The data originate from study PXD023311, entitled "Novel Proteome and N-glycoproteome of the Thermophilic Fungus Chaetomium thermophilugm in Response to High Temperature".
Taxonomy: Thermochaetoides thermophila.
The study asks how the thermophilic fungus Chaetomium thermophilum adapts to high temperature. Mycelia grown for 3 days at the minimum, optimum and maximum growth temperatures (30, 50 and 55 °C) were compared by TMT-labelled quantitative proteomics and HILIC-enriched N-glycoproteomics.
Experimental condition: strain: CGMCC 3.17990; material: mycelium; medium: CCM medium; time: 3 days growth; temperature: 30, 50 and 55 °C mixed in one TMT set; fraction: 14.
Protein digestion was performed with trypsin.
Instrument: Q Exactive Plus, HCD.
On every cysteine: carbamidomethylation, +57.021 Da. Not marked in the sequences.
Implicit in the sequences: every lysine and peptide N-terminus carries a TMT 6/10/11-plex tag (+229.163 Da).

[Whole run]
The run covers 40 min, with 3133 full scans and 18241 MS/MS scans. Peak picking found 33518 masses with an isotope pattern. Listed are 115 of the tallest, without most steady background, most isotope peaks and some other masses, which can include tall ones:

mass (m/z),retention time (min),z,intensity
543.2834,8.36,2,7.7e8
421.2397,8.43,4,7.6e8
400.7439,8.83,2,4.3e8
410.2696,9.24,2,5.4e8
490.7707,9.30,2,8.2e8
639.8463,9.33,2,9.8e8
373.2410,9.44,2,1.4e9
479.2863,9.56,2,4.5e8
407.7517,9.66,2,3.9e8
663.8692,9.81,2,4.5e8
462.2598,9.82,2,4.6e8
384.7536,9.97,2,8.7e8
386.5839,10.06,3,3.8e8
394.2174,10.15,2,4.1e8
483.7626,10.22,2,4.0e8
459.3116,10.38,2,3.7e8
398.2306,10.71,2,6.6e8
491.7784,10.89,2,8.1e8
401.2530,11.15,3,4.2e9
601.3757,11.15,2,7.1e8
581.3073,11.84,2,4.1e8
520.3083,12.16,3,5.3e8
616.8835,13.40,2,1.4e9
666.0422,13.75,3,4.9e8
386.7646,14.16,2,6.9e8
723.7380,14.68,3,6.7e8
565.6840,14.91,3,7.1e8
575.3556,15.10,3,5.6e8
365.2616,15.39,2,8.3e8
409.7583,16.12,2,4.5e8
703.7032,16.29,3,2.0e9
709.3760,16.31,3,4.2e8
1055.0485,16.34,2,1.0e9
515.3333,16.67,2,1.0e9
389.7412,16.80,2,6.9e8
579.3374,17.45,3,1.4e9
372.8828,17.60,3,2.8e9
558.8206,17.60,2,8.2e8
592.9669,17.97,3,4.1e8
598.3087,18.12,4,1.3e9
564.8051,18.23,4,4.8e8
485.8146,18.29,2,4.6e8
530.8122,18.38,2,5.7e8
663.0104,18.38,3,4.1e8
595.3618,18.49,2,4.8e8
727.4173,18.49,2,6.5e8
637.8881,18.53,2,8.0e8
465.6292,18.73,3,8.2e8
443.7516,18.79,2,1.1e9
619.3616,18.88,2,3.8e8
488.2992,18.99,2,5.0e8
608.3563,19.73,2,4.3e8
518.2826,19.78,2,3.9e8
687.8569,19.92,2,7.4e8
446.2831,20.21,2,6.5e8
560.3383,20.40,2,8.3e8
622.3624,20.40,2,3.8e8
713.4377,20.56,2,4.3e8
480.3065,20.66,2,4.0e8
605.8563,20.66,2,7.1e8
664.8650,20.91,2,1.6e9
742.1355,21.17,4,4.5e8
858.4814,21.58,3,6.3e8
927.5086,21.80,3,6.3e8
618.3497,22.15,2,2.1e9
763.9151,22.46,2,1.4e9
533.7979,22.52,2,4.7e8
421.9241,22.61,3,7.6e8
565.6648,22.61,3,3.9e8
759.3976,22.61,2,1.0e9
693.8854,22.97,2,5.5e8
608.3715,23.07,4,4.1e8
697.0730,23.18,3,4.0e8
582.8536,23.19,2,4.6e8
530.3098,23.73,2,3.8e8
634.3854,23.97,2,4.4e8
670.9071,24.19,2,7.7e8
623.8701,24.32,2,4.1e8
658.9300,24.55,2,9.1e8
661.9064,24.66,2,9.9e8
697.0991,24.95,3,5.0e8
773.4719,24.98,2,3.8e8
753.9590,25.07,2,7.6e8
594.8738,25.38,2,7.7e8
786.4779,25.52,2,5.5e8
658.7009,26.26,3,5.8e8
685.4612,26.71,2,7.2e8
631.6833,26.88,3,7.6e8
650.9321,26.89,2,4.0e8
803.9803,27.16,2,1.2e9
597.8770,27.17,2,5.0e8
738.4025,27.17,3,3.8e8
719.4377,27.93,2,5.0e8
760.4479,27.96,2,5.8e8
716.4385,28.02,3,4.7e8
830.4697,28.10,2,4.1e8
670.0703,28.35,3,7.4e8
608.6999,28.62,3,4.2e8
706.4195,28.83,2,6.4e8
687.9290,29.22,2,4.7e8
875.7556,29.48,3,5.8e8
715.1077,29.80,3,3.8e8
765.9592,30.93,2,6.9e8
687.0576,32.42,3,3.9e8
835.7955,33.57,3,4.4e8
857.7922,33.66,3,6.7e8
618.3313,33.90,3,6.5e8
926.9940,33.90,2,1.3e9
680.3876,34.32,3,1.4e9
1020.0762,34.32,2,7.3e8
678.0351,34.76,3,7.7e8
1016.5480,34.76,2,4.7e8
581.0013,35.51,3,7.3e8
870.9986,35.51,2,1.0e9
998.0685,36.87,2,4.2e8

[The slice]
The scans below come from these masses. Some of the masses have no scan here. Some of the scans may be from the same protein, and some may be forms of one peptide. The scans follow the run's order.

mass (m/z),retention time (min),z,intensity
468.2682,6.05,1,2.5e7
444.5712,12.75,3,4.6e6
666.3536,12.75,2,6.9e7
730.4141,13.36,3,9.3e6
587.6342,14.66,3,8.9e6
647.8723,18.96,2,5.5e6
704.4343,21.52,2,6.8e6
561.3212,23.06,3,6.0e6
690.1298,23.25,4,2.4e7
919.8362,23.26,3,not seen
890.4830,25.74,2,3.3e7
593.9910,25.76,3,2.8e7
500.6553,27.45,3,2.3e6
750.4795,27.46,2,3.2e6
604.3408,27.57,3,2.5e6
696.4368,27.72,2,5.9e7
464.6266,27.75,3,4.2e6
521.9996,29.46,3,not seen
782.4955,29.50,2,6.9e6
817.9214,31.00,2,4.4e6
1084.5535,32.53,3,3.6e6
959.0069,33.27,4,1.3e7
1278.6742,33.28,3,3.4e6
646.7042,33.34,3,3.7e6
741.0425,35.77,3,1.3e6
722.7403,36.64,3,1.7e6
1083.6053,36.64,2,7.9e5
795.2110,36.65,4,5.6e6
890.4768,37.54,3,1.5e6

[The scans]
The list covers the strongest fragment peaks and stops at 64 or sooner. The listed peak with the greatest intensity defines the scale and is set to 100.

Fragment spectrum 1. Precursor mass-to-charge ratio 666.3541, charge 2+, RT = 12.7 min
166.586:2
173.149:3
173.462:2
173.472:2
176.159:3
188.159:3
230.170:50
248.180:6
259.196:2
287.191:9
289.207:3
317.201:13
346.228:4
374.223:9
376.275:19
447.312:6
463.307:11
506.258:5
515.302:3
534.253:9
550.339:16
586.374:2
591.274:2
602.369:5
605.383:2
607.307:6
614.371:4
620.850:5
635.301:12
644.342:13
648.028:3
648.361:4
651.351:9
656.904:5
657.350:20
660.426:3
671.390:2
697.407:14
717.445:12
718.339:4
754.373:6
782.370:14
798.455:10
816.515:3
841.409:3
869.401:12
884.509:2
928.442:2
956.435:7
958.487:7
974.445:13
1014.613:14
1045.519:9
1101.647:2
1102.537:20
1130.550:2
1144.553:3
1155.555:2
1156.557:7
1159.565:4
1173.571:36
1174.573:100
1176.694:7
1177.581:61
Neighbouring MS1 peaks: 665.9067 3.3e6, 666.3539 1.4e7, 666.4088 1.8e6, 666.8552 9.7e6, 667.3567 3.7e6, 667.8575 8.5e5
Suggested sequence: GSCTFSSK
How sure: confident
Also possible: none close
Protein: Peptide hydrolase (CTHT_0000910, G0RYX4, Chaetomium thermophilum)
Fragment annotation: 376.275 is y1, 463.307 is y2, 550.339 is y3, 697.407 is y4, 798.455 is y5, 958.487 is y6, 1045.519 is y7, 287.191 is b1, 374.223 is b2, 534.253 is b3, 635.301 is b4, 782.370 is b5, 869.401 is b6, 956.435 is b7, 259.196 is a1, 346.228 is a2, 506.258 is a3, 607.307 is a4, 754.373 is a5, 841.409 is a6, 928.442 is a7, 657.350 is parent-H2O 2+, 230.170 is cleaved tag
Probable co-eluting peptide: SPTVGGGVAK, 2+, precursor 665.91. Ions: 447.312 is y2, 515.302 is b3, 614.371 is b4, 660.426 is y5, 671.390 is b5, 717.445 is y6, 816.515 is y7, 1014.613 is y9

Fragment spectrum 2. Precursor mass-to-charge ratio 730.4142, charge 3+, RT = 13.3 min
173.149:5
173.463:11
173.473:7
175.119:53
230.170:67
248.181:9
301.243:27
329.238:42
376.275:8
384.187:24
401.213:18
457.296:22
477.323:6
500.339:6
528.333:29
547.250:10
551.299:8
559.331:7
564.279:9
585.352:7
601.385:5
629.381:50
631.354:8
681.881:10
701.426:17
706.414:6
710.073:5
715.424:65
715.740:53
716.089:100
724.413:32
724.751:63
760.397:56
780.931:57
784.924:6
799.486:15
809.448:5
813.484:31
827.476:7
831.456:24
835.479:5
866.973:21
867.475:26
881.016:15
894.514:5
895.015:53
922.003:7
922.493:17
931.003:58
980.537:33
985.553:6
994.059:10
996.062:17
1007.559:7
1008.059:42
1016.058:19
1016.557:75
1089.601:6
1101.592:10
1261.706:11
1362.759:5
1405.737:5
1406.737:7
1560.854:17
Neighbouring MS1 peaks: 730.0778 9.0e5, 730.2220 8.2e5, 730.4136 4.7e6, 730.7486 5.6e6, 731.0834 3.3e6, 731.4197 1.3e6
Suggested sequence: VQATPTTGSKPVYPER
How sure: confident
Also possible: none close
Protein: Putative paired amphipathic helix protein (CTHT_0054930, G0SBV5, Chaetomium thermophilum)
Fragment annotation: 175.119 is y1, 401.213 is y3, 564.279 is y4, 760.397 is y6, 559.331 is y7 2+, 1261.706 is y9, 631.354 is y9 2+, 1362.759 is y10, 681.881 is y10 2+, 1560.854 is y12, 780.931 is y12 2+, 831.456 is y13 2+, 866.973 is y14 2+, 931.003 is y15 2+, 329.238 is b1, 457.296 is b2, 528.333 is b3, 629.381 is b4, 827.476 is b6, 985.553 is b8, 715.424 is b10 2+, 813.484 is b12 2+, 895.015 is b13 2+, 1008.059 is b15 2+, 384.187 is y3-NH3, 547.250 is y4-NH3, 922.003 is y15-H2O 2+, 922.493 is y15-NH3 2+, 706.414 is b10-H2O 2+, 301.243 is a1, 500.339 is a3, 601.385 is a4, 799.486 is a6, 724.413 is parent-H2O 3+, 230.170 is cleaved tag, 724.751 is parent-H2O 3+ isotope, 867.475 is y14 2+ isotope

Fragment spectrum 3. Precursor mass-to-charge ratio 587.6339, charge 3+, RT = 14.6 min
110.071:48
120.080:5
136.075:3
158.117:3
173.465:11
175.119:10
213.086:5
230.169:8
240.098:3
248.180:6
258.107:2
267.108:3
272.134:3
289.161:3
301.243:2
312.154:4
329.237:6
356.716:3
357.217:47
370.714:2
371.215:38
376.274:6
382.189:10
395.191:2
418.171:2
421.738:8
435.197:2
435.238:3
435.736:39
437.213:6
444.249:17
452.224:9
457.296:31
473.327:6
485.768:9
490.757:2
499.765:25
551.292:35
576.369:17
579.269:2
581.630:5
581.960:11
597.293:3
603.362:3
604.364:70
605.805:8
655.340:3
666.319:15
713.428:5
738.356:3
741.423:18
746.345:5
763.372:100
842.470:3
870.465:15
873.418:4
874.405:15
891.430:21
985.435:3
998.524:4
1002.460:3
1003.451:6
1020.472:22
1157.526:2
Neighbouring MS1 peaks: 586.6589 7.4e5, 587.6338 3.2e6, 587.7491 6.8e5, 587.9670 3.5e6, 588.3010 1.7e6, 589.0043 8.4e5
Suggested sequence: VQFHEQPDVYNR
How sure: confident
Also possible: none close
Protein: Putative paired amphipathic helix protein (CTHT_0054930, G0SBV5, Chaetomium thermophilum)
Fragment annotation: 175.119 is y1, 289.161 is y2, 452.224 is y3, 551.292 is y4, 666.319 is y5, 763.372 is y6, 382.189 is y6 2+, 891.430 is y7, 1020.472 is y8, 1157.526 is y9, 579.269 is y9 2+, 329.237 is b1, 457.296 is b2, 604.364 is b3, 741.423 is b4, 371.215 is b4 2+, 870.465 is b5, 435.736 is b5 2+, 998.524 is b6, 499.765 is b6 2+, 605.805 is b8 2+, 655.340 is b9 2+, 272.134 is y2-NH3, 435.197 is y3-NH3, 746.345 is y6-NH3, 873.418 is y7-H2O, 874.405 is y7-NH3, 437.213 is y7-H2O 2+, 1002.460 is y8-H2O, 1003.451 is y8-NH3, 490.757 is b6-H2O 2+, 597.293 is b8-NH3 2+, 301.243 is a1, 576.369 is a3, 713.428 is a4, 842.470 is a5, 581.630 is parent-H2O 3+, 581.960 is parent-NH3 3+, 213.086 is int. PD, 240.098 is int. EQ-H2O, 258.107 is int. EQ, 267.108 is int. HE, 312.154 is int. PDV, 110.071 is imm(H), 120.080 is imm(F), 136.075 is imm(Y), 230.169 is cleaved tag

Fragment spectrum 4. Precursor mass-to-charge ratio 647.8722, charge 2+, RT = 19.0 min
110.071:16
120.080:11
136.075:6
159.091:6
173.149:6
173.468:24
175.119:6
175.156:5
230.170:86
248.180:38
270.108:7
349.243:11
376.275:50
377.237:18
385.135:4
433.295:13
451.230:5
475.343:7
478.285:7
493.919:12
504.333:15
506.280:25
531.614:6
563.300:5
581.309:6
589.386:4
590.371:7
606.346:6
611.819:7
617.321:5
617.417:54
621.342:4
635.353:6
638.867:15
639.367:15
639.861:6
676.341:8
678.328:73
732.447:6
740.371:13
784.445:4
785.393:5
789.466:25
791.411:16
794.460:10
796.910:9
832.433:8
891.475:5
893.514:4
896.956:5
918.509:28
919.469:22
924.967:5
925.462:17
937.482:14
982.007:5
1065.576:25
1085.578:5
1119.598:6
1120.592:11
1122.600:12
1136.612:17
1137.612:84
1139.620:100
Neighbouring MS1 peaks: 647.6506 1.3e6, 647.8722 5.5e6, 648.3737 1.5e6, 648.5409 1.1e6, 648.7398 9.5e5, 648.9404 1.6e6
Suggested sequence: FEGDLQK
How sure: confident
Also possible: none close
Protein: Putative TATA binding protein interacting protein (CTHT_0027780, G0S784, Chaetomium thermophilum)
Fragment annotation: 376.275 is y1, 504.333 is y2, 617.417 is y3, 732.447 is y4, 789.466 is y5, 918.509 is y6, 377.237 is b1, 506.280 is b2, 563.300 is b3, 678.328 is b4, 791.411 is b5, 919.469 is b6, 349.243 is a1, 478.285 is a2, 891.475 is a6, 638.867 is parent-H2O 2+, 120.080 is imm(F), 230.170 is cleaved tag, 639.367 is parent-H2O 2+ isotope

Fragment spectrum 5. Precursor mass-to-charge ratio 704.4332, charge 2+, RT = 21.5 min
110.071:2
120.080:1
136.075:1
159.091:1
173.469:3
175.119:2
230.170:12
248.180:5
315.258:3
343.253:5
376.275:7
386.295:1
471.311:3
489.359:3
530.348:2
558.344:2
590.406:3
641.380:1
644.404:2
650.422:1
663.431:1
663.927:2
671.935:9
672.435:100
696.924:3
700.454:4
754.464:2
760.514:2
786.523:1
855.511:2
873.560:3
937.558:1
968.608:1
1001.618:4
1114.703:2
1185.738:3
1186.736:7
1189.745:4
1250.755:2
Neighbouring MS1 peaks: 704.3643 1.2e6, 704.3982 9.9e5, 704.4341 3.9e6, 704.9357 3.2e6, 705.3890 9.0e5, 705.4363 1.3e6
Suggested sequence: LQSM[Oxidation]ITLK
How sure: fairly confident
Also possible: none close
Protein: Peptide hydrolase (CTHT_0000910, G0RYX4, Chaetomium thermophilum)
Fragment annotation: 376.275 is y1, 489.359 is y2, 590.406 is y3, 937.558 is y6, 343.253 is b1, 471.311 is b2, 558.344 is b3, 786.523 is y5-CH4SO, 873.560 is y6-CH4SO, 1001.618 is y7-CH4SO, 641.380 is b4-CH4SO, 754.464 is b5-CH4SO, 855.511 is b6-CH4SO, 315.258 is a1, 530.348 is a3, 672.435 is parent-CH4SO 2+, 230.170 is cleaved tag

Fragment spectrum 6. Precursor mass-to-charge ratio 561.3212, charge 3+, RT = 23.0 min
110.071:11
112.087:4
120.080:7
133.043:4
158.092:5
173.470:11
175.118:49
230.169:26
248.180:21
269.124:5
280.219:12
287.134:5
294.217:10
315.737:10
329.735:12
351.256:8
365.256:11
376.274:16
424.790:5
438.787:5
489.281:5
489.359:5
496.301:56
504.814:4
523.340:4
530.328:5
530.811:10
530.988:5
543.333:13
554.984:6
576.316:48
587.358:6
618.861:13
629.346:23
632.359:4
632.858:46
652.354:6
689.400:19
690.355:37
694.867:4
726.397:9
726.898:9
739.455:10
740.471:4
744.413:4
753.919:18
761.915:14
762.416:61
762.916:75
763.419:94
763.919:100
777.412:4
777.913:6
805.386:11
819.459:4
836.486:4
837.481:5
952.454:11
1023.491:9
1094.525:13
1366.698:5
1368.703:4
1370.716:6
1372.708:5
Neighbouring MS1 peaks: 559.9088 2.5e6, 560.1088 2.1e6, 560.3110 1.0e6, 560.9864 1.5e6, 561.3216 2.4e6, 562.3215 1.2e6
Suggested sequence: KAAFDCLLER selected as M+1
How sure: confident
Also possible: none close
Protein: Putative TATA binding protein interacting protein (CTHT_0027780, G0S784, Chaetomium thermophilum)
Fragment annotation: 175.118 is y1, 530.328 is y4, 690.355 is y5, 805.386 is y6, 952.454 is y7, 1023.491 is y8, 1094.525 is y9, 294.217 is b1 2+, 329.735 is b2 2+, 365.256 is b3 2+, 438.787 is b4 2+, 496.301 is b5 2+, 576.316 is b6 2+, 632.858 is b7 2+, 689.400 is b8 2+, 753.919 is b9 2+, 158.092 is y1-NH3, 287.134 is y2-NH3, 554.984 is parent-H2O 3+, 112.087 is imm(R-NH3), 120.080 is imm(F), 133.043 is imm(C(cam)), 230.169 is cleaved tag

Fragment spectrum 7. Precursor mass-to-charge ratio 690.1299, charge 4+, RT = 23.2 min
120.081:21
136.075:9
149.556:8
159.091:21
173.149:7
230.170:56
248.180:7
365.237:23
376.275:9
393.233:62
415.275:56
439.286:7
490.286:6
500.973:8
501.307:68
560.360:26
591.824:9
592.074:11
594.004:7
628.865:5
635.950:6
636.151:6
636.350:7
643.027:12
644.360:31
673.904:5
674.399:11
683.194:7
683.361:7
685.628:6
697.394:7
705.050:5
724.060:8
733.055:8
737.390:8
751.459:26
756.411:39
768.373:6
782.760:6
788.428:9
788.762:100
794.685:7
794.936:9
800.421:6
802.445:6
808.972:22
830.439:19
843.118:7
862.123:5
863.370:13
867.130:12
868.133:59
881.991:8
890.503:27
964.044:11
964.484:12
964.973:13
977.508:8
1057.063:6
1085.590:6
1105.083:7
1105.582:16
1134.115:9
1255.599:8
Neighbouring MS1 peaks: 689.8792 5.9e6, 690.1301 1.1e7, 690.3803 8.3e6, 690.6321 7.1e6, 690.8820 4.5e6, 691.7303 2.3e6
Suggested sequence: YPPGWFYDGEKEIRPSK selected as M+1
How sure: confident
Also possible: none close
Protein: NAD(P)H-dependent D-xylose reductase-like protein (CTHT_0056950, G0SCE7, Chaetomium thermophilum)
Fragment annotation: 376.275 is y1, 560.360 is y3, 415.275 is y5 2+, 439.286 is y7 3+, 751.459 is y9 2+, 501.307 is y9 3+, 808.972 is y10 2+, 890.503 is y11 2+, 594.004 is y11 3+, 964.044 is y12 2+, 643.027 is y12 3+, 705.050 is y13 3+, 1085.590 is y14 2+, 724.060 is y14 3+, 1134.115 is y15 2+, 756.411 is y15 3+, 788.762 is y16 3+, 591.824 is y16 4+, 393.233 is b1, 490.286 is b2, 644.360 is b4, 830.439 is b5, 977.508 is b6, 1255.599 is b8, 964.484 is b12 2+, 733.055 is b14 3+, 881.991 is y11-NH3 2+, 365.237 is a1, 802.445 is a5, 685.628 is parent-NH3 4+, 120.081 is imm(F), 136.075 is imm(Y), 159.091 is imm(W), 230.170 is cleaved tag, 592.074 is y16 4+ isotope

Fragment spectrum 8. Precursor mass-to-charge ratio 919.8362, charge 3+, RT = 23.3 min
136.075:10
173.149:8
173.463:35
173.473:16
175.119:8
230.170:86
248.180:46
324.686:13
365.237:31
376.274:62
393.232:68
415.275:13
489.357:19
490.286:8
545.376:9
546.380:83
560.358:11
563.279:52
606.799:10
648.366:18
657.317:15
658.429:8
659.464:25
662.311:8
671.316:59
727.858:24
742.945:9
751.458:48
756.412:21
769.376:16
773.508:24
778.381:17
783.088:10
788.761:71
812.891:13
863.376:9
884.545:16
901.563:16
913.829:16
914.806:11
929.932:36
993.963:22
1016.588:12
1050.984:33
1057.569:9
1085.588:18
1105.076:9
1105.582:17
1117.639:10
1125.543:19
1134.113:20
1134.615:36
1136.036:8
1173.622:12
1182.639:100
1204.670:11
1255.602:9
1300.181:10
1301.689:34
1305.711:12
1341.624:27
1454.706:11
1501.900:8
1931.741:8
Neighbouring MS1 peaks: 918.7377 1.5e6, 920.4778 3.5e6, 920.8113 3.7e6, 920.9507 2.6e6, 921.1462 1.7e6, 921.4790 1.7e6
Suggested sequence: YPPGWFYDGEKEIRPSK selected as M+1
How sure: confident
Also possible: none close
Protein: NAD(P)H-dependent D-xylose reductase-like protein (CTHT_0056950, G0SCE7, Chaetomium thermophilum)
Fragment annotation: 376.274 is y1, 560.358 is y3, 415.275 is y5 2+, 658.429 is y7 2+, 1501.900 is y9, 751.458 is y9 2+, 1085.588 is y14 2+, 1134.113 is y15 2+, 756.412 is y15 3+, 1182.639 is y16 2+, 788.761 is y16 3+, 393.232 is b1, 490.286 is b2, 1255.602 is b8, 742.945 is y9-NH3 2+, 1173.622 is y16-H2O 2+, 365.237 is a1, 913.829 is parent-NH3 3+, 136.075 is imm(Y), 230.170 is cleaved tag, 1134.615 is y15 2+ isotope

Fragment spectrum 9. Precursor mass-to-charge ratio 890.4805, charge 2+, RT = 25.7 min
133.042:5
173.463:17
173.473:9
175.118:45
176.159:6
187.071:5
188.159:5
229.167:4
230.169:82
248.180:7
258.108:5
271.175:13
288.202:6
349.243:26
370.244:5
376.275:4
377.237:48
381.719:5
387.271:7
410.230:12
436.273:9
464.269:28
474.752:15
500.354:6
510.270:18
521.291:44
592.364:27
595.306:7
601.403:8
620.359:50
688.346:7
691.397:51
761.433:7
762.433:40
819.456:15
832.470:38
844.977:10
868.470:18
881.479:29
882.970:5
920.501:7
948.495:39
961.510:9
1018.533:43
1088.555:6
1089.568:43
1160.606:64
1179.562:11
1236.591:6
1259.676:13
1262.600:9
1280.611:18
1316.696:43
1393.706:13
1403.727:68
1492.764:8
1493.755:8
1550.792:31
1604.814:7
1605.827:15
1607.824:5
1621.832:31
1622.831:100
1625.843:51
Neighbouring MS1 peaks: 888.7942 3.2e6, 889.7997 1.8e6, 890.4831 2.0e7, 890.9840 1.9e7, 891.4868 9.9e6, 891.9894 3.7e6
Suggested sequence: FSGVAAGEACTIVLR
How sure: confident
Also possible: none close
Protein: T-complex protein 1 subunit beta (CTHT_0000220, G0RXS5, Chaetomium thermophilum)
Fragment annotation: 175.118 is y1, 288.202 is y2, 387.271 is y3, 500.354 is y4, 601.403 is y5, 761.433 is y6, 832.470 is y7, 961.510 is y8, 1018.533 is y9, 1089.568 is y10, 1160.606 is y11, 1259.676 is y12, 1316.696 is y13, 1403.727 is y14, 377.237 is b1, 464.269 is b2, 521.291 is b3, 620.359 is b4, 691.397 is b5, 762.433 is b6, 819.456 is b7, 948.495 is b8, 1179.562 is b10, 1280.611 is b11, 1393.706 is b12, 1492.764 is b13, 271.175 is y2-NH3, 370.244 is y3-NH3, 1262.600 is b11-H2O, 349.243 is a1, 436.273 is a2, 592.364 is a4, 920.501 is a8, 881.479 is parent-H2O 2+, 187.071 is int. GE, 258.108 is int. AGE, 133.042 is imm(C(cam)), 230.169 is cleaved tag, 1493.755 is b13 isotope

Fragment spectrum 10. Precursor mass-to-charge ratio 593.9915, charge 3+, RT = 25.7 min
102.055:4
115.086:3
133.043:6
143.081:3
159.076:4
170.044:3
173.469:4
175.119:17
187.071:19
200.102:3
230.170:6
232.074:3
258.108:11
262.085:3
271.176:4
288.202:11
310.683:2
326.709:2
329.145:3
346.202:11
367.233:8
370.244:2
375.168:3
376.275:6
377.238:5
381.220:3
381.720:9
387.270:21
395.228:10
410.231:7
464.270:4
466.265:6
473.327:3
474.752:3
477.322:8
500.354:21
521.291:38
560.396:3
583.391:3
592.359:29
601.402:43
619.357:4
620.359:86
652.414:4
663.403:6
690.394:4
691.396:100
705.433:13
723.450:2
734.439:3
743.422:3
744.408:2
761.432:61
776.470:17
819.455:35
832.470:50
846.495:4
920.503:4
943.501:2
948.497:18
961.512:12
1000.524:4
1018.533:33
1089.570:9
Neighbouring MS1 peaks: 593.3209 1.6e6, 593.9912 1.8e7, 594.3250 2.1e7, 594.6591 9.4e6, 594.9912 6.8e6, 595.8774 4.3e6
Same neutral mass as scan 9, in a different charge state and at about the same time. Shared peaks include scan 9's y3, y4, y5, y6, y7, y8, y9 and y10.
Suggested sequence: FSGVAAGEACTIVLR
How sure: confident
Also possible: none close
Protein: T-complex protein 1 subunit beta (CTHT_0000220, G0RXS5, Chaetomium thermophilum)
Fragment annotation: 175.119 is y1, 288.202 is y2, 387.270 is y3, 500.354 is y4, 601.402 is y5, 761.432 is y6, 381.220 is y6 2+, 832.470 is y7, 961.512 is y8, 1018.533 is y9, 1089.570 is y10, 377.238 is b1, 464.270 is b2, 521.291 is b3, 620.359 is b4, 691.396 is b5, 819.455 is b7, 948.497 is b8, 271.176 is y2-NH3, 370.244 is y3-NH3, 583.391 is y5-H2O, 743.422 is y6-H2O, 744.408 is y6-NH3, 943.501 is y8-H2O, 1000.524 is y9-H2O, 663.403 is a5, 920.503 is a8, 115.086 is int. AA-CO, 143.081 is int. AA, 159.076 is int. GE-CO, 187.071 is int. GE, 200.102 is int. AAG, 232.074 is int. AC, 258.108 is int. AGE, 262.085 is int. CT, 329.145 is int. AAGE, 375.168 is int. CTI, 102.055 is imm(E), 133.043 is imm(C(cam)), 230.170 is cleaved tag

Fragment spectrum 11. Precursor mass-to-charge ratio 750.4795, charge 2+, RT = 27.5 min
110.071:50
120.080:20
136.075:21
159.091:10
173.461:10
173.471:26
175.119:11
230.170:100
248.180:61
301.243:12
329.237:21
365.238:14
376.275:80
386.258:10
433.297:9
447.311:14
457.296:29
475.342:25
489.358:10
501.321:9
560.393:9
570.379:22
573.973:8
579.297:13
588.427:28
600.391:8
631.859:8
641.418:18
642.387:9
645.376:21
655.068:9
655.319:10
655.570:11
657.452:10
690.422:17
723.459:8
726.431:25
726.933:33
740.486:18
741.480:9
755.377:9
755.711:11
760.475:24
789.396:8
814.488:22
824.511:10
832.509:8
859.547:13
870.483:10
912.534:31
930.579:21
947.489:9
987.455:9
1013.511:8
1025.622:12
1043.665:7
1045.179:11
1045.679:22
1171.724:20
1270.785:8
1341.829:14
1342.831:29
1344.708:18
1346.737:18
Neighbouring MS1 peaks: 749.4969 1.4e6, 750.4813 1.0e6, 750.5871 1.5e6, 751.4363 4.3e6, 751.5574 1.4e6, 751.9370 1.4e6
Suggested sequence: VGAIAVGDLVK
How sure: confident
Also possible: none close
Protein: T-complex protein 1 subunit beta (CTHT_0000220, G0RXS5, Chaetomium thermophilum)
Fragment annotation: 376.275 is y1, 475.342 is y2, 588.427 is y3, 760.475 is y5, 859.547 is y6, 930.579 is y7, 1043.665 is y8, 1171.724 is y10, 329.237 is b1, 386.258 is b2, 457.296 is b3, 570.379 is b4, 641.418 is b5, 740.486 is b6, 912.534 is b8, 1025.622 is b9, 301.243 is a1, 741.480 is parent-H2O 2+, 230.170 is cleaved tag

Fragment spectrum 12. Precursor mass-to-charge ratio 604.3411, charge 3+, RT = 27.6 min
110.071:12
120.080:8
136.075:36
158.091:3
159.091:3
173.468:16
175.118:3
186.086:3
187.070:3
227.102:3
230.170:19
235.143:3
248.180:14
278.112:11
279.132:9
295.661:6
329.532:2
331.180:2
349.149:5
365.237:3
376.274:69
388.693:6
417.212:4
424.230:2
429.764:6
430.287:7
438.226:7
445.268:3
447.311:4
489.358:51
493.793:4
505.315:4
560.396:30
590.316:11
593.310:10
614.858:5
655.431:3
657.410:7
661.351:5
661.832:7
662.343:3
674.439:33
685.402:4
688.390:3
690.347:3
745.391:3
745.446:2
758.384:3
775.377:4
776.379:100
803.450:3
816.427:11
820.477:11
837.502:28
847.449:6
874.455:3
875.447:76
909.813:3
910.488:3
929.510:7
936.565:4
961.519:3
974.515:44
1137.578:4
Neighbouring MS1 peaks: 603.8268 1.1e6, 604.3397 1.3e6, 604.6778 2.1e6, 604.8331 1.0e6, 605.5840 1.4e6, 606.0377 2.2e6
Suggested sequence: SICADVVYNAIK
How sure: confident
Also possible: none close
Protein: NAD(P)H-dependent D-xylose reductase-like protein (CTHT_0056950, G0SCE7, Chaetomium thermophilum)
Fragment annotation: 376.274 is y1, 489.358 is y2, 560.396 is y3, 674.439 is y4, 837.502 is y5, 936.565 is y6, 430.287 is b2, 590.316 is b3, 661.351 is b4, 776.379 is b5, 875.447 is b6, 974.515 is b7, 1137.578 is b8, 657.410 is y4-NH3, 820.477 is y5-NH3, 847.449 is a6, 158.091 is int. NA-CO, 186.086 is int. NA, 187.070 is int. AD, 278.112 is int. YN, 349.149 is int. YNA, 136.075 is imm(Y), 230.170 is cleaved tag

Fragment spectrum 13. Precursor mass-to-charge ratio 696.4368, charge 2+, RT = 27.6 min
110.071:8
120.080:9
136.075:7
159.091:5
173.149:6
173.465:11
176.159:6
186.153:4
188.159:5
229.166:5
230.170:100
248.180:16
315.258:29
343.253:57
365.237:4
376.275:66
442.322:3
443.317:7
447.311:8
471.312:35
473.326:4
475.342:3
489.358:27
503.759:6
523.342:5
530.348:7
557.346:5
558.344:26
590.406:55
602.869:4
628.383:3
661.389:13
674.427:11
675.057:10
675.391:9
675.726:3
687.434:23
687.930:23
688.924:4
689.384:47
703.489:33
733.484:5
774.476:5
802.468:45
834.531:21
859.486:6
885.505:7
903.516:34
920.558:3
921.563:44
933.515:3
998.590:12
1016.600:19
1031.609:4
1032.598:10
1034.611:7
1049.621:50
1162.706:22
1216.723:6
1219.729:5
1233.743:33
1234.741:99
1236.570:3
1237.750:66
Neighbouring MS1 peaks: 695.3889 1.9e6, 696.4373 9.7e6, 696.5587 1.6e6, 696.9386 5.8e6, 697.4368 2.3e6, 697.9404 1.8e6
Against scan 5, the neutral mass is about 15.99 Da lighter. Shared peaks include scan 5's b1, b2, b3, y1, y2 and y3. Shifted by that mass: scan 5's y6 to 921.563.
Suggested sequence: LQSMITLK
How sure: confident
Also possible: none close
Protein: Peptide hydrolase (CTHT_0000910, G0RYX4, Chaetomium thermophilum)
Fragment annotation: 376.275 is y1, 489.358 is y2, 590.406 is y3, 703.489 is y4, 834.531 is y5, 921.563 is y6, 1049.621 is y7, 343.253 is b1, 471.312 is b2, 558.344 is b3, 689.384 is b4, 802.468 is b5, 903.516 is b6, 1016.600 is b7, 1031.609 is y7-H2O, 1032.598 is y7-NH3, 885.505 is b6-H2O, 998.590 is b7-H2O, 315.258 is a1, 443.317 is a2, 530.348 is a3, 661.389 is a4, 774.476 is a5, 687.434 is parent-H2O 2+, 687.930 is parent-NH3 2+, 230.170 is cleaved tag

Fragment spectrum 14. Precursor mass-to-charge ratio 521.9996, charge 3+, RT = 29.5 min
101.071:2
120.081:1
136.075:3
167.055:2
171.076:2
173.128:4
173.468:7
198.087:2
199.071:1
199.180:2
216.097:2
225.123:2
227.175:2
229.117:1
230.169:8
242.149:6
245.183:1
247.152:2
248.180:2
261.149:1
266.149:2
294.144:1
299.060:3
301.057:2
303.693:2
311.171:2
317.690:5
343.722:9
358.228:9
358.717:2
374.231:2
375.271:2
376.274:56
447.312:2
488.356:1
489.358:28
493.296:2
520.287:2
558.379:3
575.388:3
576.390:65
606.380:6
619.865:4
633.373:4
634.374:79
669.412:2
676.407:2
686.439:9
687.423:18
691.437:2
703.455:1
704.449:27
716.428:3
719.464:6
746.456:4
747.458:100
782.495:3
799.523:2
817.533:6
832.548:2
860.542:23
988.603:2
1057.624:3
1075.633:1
Suggested sequence: QYLLLQSIK
How sure: confident
Also possible: none close
Protein: Putative TATA binding protein interacting protein (CTHT_0027780, G0S784, Chaetomium thermophilum)
Fragment annotation: 376.274 is y1, 489.358 is y2, 245.183 is y2 2+, 576.390 is y3, 704.449 is y4, 817.533 is y5, 358.228 is b1, 634.374 is b3, 747.458 is b4, 860.542 is b5, 988.603 is b6, 1075.633 is b7, 558.379 is y3-H2O, 686.439 is y4-H2O, 687.423 is y4-NH3, 343.722 is y4-H2O 2+, 799.523 is y5-H2O, 1057.624 is b7-H2O, 493.296 is a2, 606.380 is a3, 719.464 is a4, 832.548 is a5, 782.495 is parent 2+, 198.087 is int. QS-H2O, 199.180 is int. LL-CO, 216.097 is int. QS, 227.175 is int. LL, 242.149 is int. LQ, 101.071 is imm(Q), 136.075 is imm(Y), 230.169 is cleaved tag

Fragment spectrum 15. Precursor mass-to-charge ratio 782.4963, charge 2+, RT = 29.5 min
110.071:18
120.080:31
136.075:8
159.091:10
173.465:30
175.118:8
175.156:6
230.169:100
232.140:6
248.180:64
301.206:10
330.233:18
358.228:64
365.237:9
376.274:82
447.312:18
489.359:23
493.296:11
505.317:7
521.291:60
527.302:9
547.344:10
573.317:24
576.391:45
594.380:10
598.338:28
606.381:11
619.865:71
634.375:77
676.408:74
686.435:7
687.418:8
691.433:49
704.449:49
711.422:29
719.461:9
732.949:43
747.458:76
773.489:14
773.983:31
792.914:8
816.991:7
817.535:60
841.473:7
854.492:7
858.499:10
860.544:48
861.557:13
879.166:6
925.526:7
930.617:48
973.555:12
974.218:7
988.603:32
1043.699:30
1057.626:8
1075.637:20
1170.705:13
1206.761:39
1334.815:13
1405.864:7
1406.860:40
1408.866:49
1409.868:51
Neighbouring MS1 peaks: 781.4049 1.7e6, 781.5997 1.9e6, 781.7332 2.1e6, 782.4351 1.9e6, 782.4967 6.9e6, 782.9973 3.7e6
The same neutral mass as scan 14, in a different charge state and at about the same time. Shared peaks include scan 14's b5, b6, b7, y1, y2, y3, y4 and y5.
Suggested sequence: QYLLLQSIK
How sure: confident
Also possible: none close
Protein: Putative TATA binding protein interacting protein (CTHT_0027780, G0S784, Chaetomium thermophilum)
Fragment annotation: 376.274 is y1, 489.359 is y2, 576.391 is y3, 704.449 is y4, 817.535 is y5, 930.617 is y6, 1043.699 is y7, 1206.761 is y8, 358.228 is b1, 521.291 is b2, 634.375 is b3, 747.458 is b4, 860.544 is b5, 988.603 is b6, 1075.637 is b7, 686.435 is y4-H2O, 687.418 is y4-NH3, 1057.626 is b7-H2O, 1170.705 is b8-H2O, 330.233 is a1, 493.296 is a2, 606.381 is a3, 719.461 is a4, 773.489 is parent-H2O 2+, 773.983 is parent-NH3 2+, 136.075 is imm(Y), 230.169 is cleaved tag

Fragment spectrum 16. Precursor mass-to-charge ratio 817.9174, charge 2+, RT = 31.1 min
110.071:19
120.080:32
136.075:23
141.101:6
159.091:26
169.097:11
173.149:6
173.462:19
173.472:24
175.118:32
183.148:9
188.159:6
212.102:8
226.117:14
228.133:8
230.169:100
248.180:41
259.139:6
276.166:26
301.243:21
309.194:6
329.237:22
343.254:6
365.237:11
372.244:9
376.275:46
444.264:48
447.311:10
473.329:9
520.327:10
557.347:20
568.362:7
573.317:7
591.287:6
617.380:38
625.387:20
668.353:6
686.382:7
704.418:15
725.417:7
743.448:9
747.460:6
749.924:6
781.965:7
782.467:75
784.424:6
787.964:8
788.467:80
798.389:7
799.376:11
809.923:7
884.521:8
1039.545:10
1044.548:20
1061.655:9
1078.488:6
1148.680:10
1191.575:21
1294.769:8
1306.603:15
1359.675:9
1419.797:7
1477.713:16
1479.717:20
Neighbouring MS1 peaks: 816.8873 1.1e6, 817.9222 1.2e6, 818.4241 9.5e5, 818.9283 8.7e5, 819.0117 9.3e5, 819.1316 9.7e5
Suggested sequence: VDLFDPQWETR
How sure: confident
Also possible: none close
Protein: TATA-binding protein-associated factor mot1 (CTHT_0026210, G0S6C0, Chaetomium thermophilum)
Fragment annotation: 175.118 is y1, 276.166 is y2, 591.287 is y4, 1078.488 is y8, 1191.575 is y9, 1306.603 is y10, 329.237 is b1, 444.264 is b2, 557.347 is b3, 704.418 is b4, 1044.548 is b7, 1359.675 is b9, 259.139 is y2-NH3, 798.389 is y6-H2O, 799.376 is y6-NH3, 301.243 is a1, 120.080 is imm(F), 159.091 is imm(W), 230.169 is cleaved tag

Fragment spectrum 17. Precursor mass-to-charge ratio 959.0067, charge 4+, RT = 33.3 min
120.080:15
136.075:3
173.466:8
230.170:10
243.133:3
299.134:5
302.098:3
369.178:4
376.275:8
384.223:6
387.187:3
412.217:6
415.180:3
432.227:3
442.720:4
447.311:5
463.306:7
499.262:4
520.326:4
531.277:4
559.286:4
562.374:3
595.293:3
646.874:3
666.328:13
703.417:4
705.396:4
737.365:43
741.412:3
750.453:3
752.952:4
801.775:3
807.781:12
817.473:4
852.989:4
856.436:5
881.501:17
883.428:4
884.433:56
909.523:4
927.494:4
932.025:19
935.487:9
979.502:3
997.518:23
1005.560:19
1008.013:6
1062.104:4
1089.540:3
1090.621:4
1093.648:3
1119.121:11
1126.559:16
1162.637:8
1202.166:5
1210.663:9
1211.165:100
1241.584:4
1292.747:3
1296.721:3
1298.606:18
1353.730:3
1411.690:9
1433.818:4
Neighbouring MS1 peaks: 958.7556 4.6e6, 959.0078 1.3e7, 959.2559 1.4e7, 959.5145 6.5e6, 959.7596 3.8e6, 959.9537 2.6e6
Suggested sequence: SDYAAFIEN[Deamidated]GIPSGGLFTGAEVLKTEEEAK selected as M+1
How sure: fairly confident
Also possible: none close
Protein: Peptide hydrolase (CTHT_0000910, G0RYX4, Chaetomium thermophilum)
Fragment annotation: 376.275 is y1, 447.311 is y2, 705.396 is y4, 935.487 is y6, 1292.747 is y7, 646.874 is y7 2+, 703.417 is y8 2+, 752.952 is y9 2+, 817.473 is y10 2+, 852.989 is y11 2+, 881.501 is y12 2+, 932.025 is y13 2+, 1005.560 is y14 2+, 1062.104 is y15 2+, 1090.621 is y16 2+, 1119.121 is y17 2+, 1162.637 is y18 2+, 1211.165 is y19 2+, 807.781 is y19 3+, 1353.730 is y22 2+, 432.227 is b2, 595.293 is b3, 666.328 is b4, 737.365 is b5, 884.433 is b6, 997.518 is b7, 1126.559 is b8, 1241.584 is b9, 1298.606 is b10, 1411.690 is b11, 1202.166 is y19-H2O 2+, 979.502 is b7-H2O, 856.436 is a6, 243.133 is int. IE, 299.134 is int. PSGG, 302.098 is int. EN[Deamidated]G, 412.217 is int. PSGGL, 415.180 is int. IEN[Deamidated]G, 559.286 is int. PSGGLF, 120.080 is imm(F), 136.075 is imm(Y), 230.170 is cleaved tag

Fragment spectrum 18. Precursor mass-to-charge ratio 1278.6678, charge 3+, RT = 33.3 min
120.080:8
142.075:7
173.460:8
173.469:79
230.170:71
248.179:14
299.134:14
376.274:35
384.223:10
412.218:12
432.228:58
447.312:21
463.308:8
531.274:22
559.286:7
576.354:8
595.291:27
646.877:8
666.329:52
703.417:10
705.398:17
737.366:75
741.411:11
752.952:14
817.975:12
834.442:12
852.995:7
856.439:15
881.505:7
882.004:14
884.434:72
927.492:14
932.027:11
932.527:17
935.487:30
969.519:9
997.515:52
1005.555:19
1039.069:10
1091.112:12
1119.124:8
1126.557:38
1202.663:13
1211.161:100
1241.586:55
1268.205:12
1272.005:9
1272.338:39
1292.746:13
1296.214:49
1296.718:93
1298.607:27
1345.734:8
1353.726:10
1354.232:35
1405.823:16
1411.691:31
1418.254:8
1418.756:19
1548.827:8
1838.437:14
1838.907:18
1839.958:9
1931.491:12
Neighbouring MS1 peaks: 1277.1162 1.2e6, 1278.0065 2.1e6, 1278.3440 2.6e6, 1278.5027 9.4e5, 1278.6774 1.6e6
Suggested sequence: SDYAAFIEN[Deamidated]GIPSGGLFTGAEVLKTEEEAK selected as M+2
How sure: fairly confident
Also possible: none close
Protein: Peptide hydrolase (CTHT_0000910, G0RYX4, Chaetomium thermophilum)
Fragment annotation: 376.274 is y1, 447.312 is y2, 576.354 is y3, 705.398 is y4, 834.442 is y5, 935.487 is y6, 1292.746 is y7, 646.877 is y7 2+, 1405.823 is y8, 703.417 is y8 2+, 752.952 is y9 2+, 852.995 is y11 2+, 881.505 is y12 2+, 932.027 is y13 2+, 1005.555 is y14 2+, 1119.124 is y17 2+, 1211.161 is y19 2+, 1296.214 is y21 2+, 1353.726 is y22 2+, 1418.254 is y23 2+, 432.228 is b2, 595.291 is b3, 666.329 is b4, 737.366 is b5, 884.434 is b6, 997.515 is b7, 1126.557 is b8, 1241.586 is b9, 1298.607 is b10, 1411.691 is b11, 1202.663 is y19-NH3 2+, 856.439 is a6, 969.519 is a7, 1272.005 is parent-H2O 3+, 1272.338 is parent-NH3 3+, 299.134 is int. PSGG, 412.218 is int. PSGGL, 559.286 is int. PSGGLF, 120.080 is imm(F), 230.170 is cleaved tag, 882.004 is y12 2+ isotope, 932.527 is y13 2+ isotope, 1296.718 is y21 2+ isotope, 1354.232 is y22 2+ isotope, 1418.756 is y23 2+ isotope

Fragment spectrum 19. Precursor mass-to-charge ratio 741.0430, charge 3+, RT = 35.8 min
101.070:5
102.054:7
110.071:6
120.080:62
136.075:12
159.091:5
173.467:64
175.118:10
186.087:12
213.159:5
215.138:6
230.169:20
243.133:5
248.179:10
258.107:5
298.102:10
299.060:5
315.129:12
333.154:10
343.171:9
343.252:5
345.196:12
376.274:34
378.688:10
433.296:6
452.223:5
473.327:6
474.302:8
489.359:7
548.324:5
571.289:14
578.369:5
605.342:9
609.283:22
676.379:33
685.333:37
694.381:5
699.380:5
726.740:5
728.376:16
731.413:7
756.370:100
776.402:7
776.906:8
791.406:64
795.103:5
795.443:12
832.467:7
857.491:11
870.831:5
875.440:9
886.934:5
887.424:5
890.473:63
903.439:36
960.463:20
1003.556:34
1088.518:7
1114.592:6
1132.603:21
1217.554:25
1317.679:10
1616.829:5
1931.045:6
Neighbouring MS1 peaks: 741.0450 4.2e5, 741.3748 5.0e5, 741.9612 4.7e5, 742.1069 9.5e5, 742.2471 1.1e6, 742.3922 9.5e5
Suggested sequence: DPENAFGQEIVDAMSVIR selected as M+1
How sure: confident
Also possible: none close
Protein: TATA-binding protein-associated factor mot1 (CTHT_0026210, G0S6C0, Chaetomium thermophilum)
Fragment annotation: 175.118 is y1, 474.302 is y4, 605.342 is y5, 676.379 is y6, 791.406 is y7, 890.473 is y8, 1003.556 is y9, 1132.603 is y10, 1317.679 is y12, 345.196 is b1, 571.289 is b3, 685.333 is b4, 756.370 is b5, 903.439 is b6, 960.463 is b7, 1088.518 is b8, 1217.554 is b9, 1114.592 is y10-H2O, 728.376 is a5, 875.440 is a6, 186.087 is int. NA, 213.159 is int. IV, 215.138 is int. EI-CO, 243.133 is int. EI, 258.107 is int. QE, 315.129 is int. ENA, 333.154 is int. NAF, 101.070 is imm(Q), 102.054 is imm(E), 120.080 is imm(F), 230.169 is cleaved tag

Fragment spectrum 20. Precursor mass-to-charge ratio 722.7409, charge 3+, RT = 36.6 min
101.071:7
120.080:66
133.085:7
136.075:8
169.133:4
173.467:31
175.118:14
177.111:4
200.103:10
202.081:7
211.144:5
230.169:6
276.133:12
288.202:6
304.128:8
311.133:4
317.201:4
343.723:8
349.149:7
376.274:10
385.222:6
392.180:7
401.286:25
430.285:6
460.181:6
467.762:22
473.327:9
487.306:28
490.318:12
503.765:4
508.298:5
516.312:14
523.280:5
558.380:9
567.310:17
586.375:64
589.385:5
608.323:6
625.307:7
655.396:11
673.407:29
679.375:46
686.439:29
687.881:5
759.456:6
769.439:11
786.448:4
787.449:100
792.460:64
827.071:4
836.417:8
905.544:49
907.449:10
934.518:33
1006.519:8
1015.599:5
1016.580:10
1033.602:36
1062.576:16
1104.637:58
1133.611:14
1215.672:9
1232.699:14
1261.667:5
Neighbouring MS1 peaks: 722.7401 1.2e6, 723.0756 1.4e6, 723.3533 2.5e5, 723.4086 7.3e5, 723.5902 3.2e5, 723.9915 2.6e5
Suggested sequence: SIGVSNFQAQLLYDLLR
How sure: confident
Also possible: none close
Protein: NAD(P)H-dependent D-xylose reductase-like protein (CTHT_0056950, G0SCE7, Chaetomium thermophilum)
Fragment annotation: 175.118 is y1, 288.202 is y2, 401.286 is y3, 516.312 is y4, 679.375 is y5, 792.460 is y6, 905.544 is y7, 1033.602 is y8, 1104.637 is y9, 1232.699 is y10, 317.201 is b1, 430.285 is b2, 487.306 is b3, 586.375 is b4, 673.407 is b5, 787.449 is b6, 934.518 is b7, 1062.576 is b8, 1133.611 is b9, 1261.667 is b10, 1015.599 is y8-H2O, 1016.580 is y8-NH3, 508.298 is y8-H2O 2+, 1215.672 is y10-NH3, 655.396 is b5-H2O, 769.439 is b6-H2O, 558.380 is a4, 759.456 is a6, 200.103 is int. QA, 202.081 is int. SN, 276.133 is int. FQ, 349.149 is int. SNF, 392.180 is int. LYD, 101.071 is imm(Q), 120.080 is imm(F), 136.075 is imm(Y), 230.169 is cleaved tag

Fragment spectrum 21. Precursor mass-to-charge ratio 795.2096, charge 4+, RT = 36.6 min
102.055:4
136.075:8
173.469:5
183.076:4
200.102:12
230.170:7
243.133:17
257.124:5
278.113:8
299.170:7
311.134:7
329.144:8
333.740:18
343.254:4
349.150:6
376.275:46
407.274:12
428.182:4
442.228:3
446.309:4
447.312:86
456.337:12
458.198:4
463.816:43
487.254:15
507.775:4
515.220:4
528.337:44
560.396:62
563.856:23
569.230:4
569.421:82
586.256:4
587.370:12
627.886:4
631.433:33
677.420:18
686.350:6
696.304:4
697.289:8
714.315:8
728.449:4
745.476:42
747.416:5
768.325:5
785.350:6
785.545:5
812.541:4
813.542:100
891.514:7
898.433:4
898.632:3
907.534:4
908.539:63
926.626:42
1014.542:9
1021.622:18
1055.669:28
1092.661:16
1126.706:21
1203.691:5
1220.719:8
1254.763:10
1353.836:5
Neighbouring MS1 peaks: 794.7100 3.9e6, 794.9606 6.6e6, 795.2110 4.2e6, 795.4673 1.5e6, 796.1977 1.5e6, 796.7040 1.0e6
Suggested sequence: no confident match

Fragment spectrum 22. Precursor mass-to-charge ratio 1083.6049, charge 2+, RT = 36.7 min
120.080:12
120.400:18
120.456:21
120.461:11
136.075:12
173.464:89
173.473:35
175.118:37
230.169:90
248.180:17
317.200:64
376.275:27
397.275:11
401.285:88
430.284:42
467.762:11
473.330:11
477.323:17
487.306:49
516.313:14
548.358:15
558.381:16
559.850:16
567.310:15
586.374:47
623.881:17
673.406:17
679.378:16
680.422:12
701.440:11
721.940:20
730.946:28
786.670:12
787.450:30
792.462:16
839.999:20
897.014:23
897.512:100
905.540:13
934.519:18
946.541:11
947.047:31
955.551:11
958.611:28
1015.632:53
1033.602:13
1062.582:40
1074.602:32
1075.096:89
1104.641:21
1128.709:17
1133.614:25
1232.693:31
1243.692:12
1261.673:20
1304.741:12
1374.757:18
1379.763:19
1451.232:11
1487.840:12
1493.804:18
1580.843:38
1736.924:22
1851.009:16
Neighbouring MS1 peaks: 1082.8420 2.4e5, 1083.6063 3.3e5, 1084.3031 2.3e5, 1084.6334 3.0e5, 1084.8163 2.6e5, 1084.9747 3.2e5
Same neutral mass as scan 20, in a different charge state and at about the same time. Recurring here: that scan's y3, y4, y5, y6, y7, y8, y9 and y10.
Suggested sequence: SIGVSNFQAQLLYDLLR
How sure: confident
Also possible: none close
Protein: NAD(P)H-dependent D-xylose reductase-like protein (CTHT_0056950, G0SCE7, Chaetomium thermophilum)
Fragment annotation: 175.118 is y1, 401.285 is y3, 516.313 is y4, 679.378 is y5, 792.462 is y6, 905.540 is y7, 1033.602 is y8, 1104.641 is y9, 1232.693 is y10, 1379.763 is y11, 1493.804 is y12, 1580.843 is y13, 1736.924 is y15, 317.200 is b1, 430.284 is b2, 487.306 is b3, 586.374 is b4, 673.406 is b5, 787.450 is b6, 934.519 is b7, 1062.582 is b8, 1133.614 is b9, 1261.673 is b10, 1374.757 is b11, 1487.840 is b12, 558.381 is a4, 1074.602 is parent-H2O 2+, 1075.096 is parent-NH3 2+, 120.080 is imm(F), 136.075 is imm(Y), 230.169 is cleaved tag
Probable co-eluting peptide: KFLVGDQLTFADVMVLGPLSLATK, 3+, precursor 1084.30. Ions: 376.275 is y1, 477.323 is y2, 548.358 is y3, 958.611 is y7, 1015.632 is y8, 1128.709 is y9

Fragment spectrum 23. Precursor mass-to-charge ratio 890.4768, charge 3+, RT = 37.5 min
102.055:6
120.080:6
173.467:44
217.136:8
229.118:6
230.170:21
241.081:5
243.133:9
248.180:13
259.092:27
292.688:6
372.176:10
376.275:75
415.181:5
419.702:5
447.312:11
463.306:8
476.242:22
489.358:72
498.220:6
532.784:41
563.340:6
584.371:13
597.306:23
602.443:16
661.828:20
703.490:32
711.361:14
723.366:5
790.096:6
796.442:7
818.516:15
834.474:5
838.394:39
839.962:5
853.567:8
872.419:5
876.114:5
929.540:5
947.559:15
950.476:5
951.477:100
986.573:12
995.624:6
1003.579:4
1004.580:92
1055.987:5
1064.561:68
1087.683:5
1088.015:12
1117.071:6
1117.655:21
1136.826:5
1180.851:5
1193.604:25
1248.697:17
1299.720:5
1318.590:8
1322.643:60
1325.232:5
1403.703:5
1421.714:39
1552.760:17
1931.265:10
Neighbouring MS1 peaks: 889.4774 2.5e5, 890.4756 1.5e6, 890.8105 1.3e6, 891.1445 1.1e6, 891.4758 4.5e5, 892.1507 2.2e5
Suggested sequence: LGYCDLIEEVMIGEDTLIK
How sure: confident
Also possible: none close
Protein: T-complex protein 1 subunit beta (CTHT_0000220, G0RXS5, Chaetomium thermophilum)
Fragment annotation: 376.275 is y1, 489.358 is y2, 602.443 is y3, 703.490 is y4, 818.516 is y5, 947.559 is y6, 1004.580 is y7, 1117.655 is y8, 1248.697 is y9, 563.340 is b3, 723.366 is b4, 838.394 is b5, 951.477 is b6, 1064.561 is b7, 1193.604 is b8, 1322.643 is b9, 1421.714 is b10, 1552.760 is b11, 929.540 is y6-H2O, 986.573 is y7-H2O, 1403.703 is b10-H2O, 229.118 is int. DL, 241.081 is int. EE-H2O, 243.133 is int. IE, 259.092 is int. EE, 372.176 is int. IEE, 415.181 is int. IGED, 102.055 is imm(E), 230.170 is cleaved tag

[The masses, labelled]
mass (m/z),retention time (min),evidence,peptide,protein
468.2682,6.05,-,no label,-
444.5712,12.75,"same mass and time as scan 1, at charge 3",GSCTFSSK,Peptide hydrolase (G0RYX4)
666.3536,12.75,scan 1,GSCTFSSK,Peptide hydrolase (G0RYX4)
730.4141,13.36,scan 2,VQATPTTGSKPVYPER,Putative paired amphipathic helix protein (G0SBV5)
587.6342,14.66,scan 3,VQFHEQPDVYNR,Putative paired amphipathic helix protein (G0SBV5)
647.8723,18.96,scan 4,FEGDLQK,Putative TATA binding protein interacting protein (G0S784)
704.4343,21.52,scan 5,LQSM[Oxidation]ITLK,Peptide hydrolase (G0RYX4)
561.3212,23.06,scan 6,KAAFDCLLER selected as M+1,Putative TATA binding protein interacting protein (G0S784)
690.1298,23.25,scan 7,YPPGWFYDGEKEIRPSK selected as M+1,NAD(P)H-dependent D-xylose reductase-like protein (G0SCE7)
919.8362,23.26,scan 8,YPPGWFYDGEKEIRPSK selected as M+1,NAD(P)H-dependent D-xylose reductase-like protein (G0SCE7)
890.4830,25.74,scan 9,FSGVAAGEACTIVLR,T-complex protein 1 subunit beta (G0RXS5)
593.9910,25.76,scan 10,FSGVAAGEACTIVLR,T-complex protein 1 subunit beta (G0RXS5)
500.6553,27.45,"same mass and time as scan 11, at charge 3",VGAIAVGDLVK,T-complex protein 1 subunit beta (G0RXS5)
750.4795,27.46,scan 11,VGAIAVGDLVK,T-complex protein 1 subunit beta (G0RXS5)
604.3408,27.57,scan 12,SICADVVYNAIK,NAD(P)H-dependent D-xylose reductase-like protein (G0SCE7)
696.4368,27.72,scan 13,LQSMITLK,Peptide hydrolase (G0RYX4)
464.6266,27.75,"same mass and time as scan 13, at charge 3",LQSMITLK,Peptide hydrolase (G0RYX4)
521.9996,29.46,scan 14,QYLLLQSIK,Putative TATA binding protein interacting protein (G0S784)
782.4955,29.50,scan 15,QYLLLQSIK,Putative TATA binding protein interacting protein (G0S784)
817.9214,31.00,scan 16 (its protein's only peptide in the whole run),VDLFDPQWETR,TATA-binding protein-associated factor mot1 (G0S6C0) (rests on one peptide)
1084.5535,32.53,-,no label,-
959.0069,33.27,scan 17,SDYAAFIEN[Deamidated]GIPSGGLFTGAEVLKTEEEAK selected as M+1,Peptide hydrolase (G0RYX4)
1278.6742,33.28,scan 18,SDYAAFIEN[Deamidated]GIPSGGLFTGAEVLKTEEEAK selected as M+2,Peptide hydrolase (G0RYX4)
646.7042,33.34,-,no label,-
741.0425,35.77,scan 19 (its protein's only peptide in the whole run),DPENAFGQEIVDAMSVIR selected as M+1,TATA-binding protein-associated factor mot1 (G0S6C0) (rests on one peptide)
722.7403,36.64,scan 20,SIGVSNFQAQLLYDLLR,NAD(P)H-dependent D-xylose reductase-like protein (G0SCE7)
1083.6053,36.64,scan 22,SIGVSNFQAQLLYDLLR,NAD(P)H-dependent D-xylose reductase-like protein (G0SCE7)
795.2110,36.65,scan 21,no label,-
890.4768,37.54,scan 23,LGYCDLIEEVMIGEDTLIK,T-complex protein 1 subunit beta (G0RXS5)

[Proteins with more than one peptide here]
- Scans 1, 5, 13, 17 and 18: 3 peptides of Peptide hydrolase (CTHT_0000910, G0RYX4, Chaetomium thermophilum). These scans cover residues 37-44, 158-165 and 388-417 of its 509 residues.
- Scans 2 and 3: 2 peptides of Putative paired amphipathic helix protein (CTHT_0054930, G0SBV5, Chaetomium thermophilum). These scans cover residues 468-479 and 1769-1784 of its 1974 residues.
- Scans 4, 6, 14 and 15: 3 peptides of Putative TATA binding protein interacting protein (CTHT_0027780, G0S784, Chaetomium thermophilum). These scans cover residues 678-684, 732-741 and 1018-1026 of its 1353 residues.
- Scans 7, 8, 12, 20 and 22: 3 peptides of NAD(P)H-dependent D-xylose reductase-like protein (CTHT_0056950, G0SCE7, Chaetomium thermophilum). These scans cover residues 29-40, 128-144 and 165-181 of its 325 residues.
- Scans 9, 10, 11 and 23: 3 peptides of T-complex protein 1 subunit beta (CTHT_0000220, G0RXS5, Chaetomium thermophilum). These scans cover residues 28-38 and 340-373 of its 530 residues.
- Scans 16 and 19: 2 peptides of TATA-binding protein-associated factor mot1 (CTHT_0026210, G0S6C0, Chaetomium thermophilum). These scans cover residues 322-332 and 1104-1121 of its 1886 residues.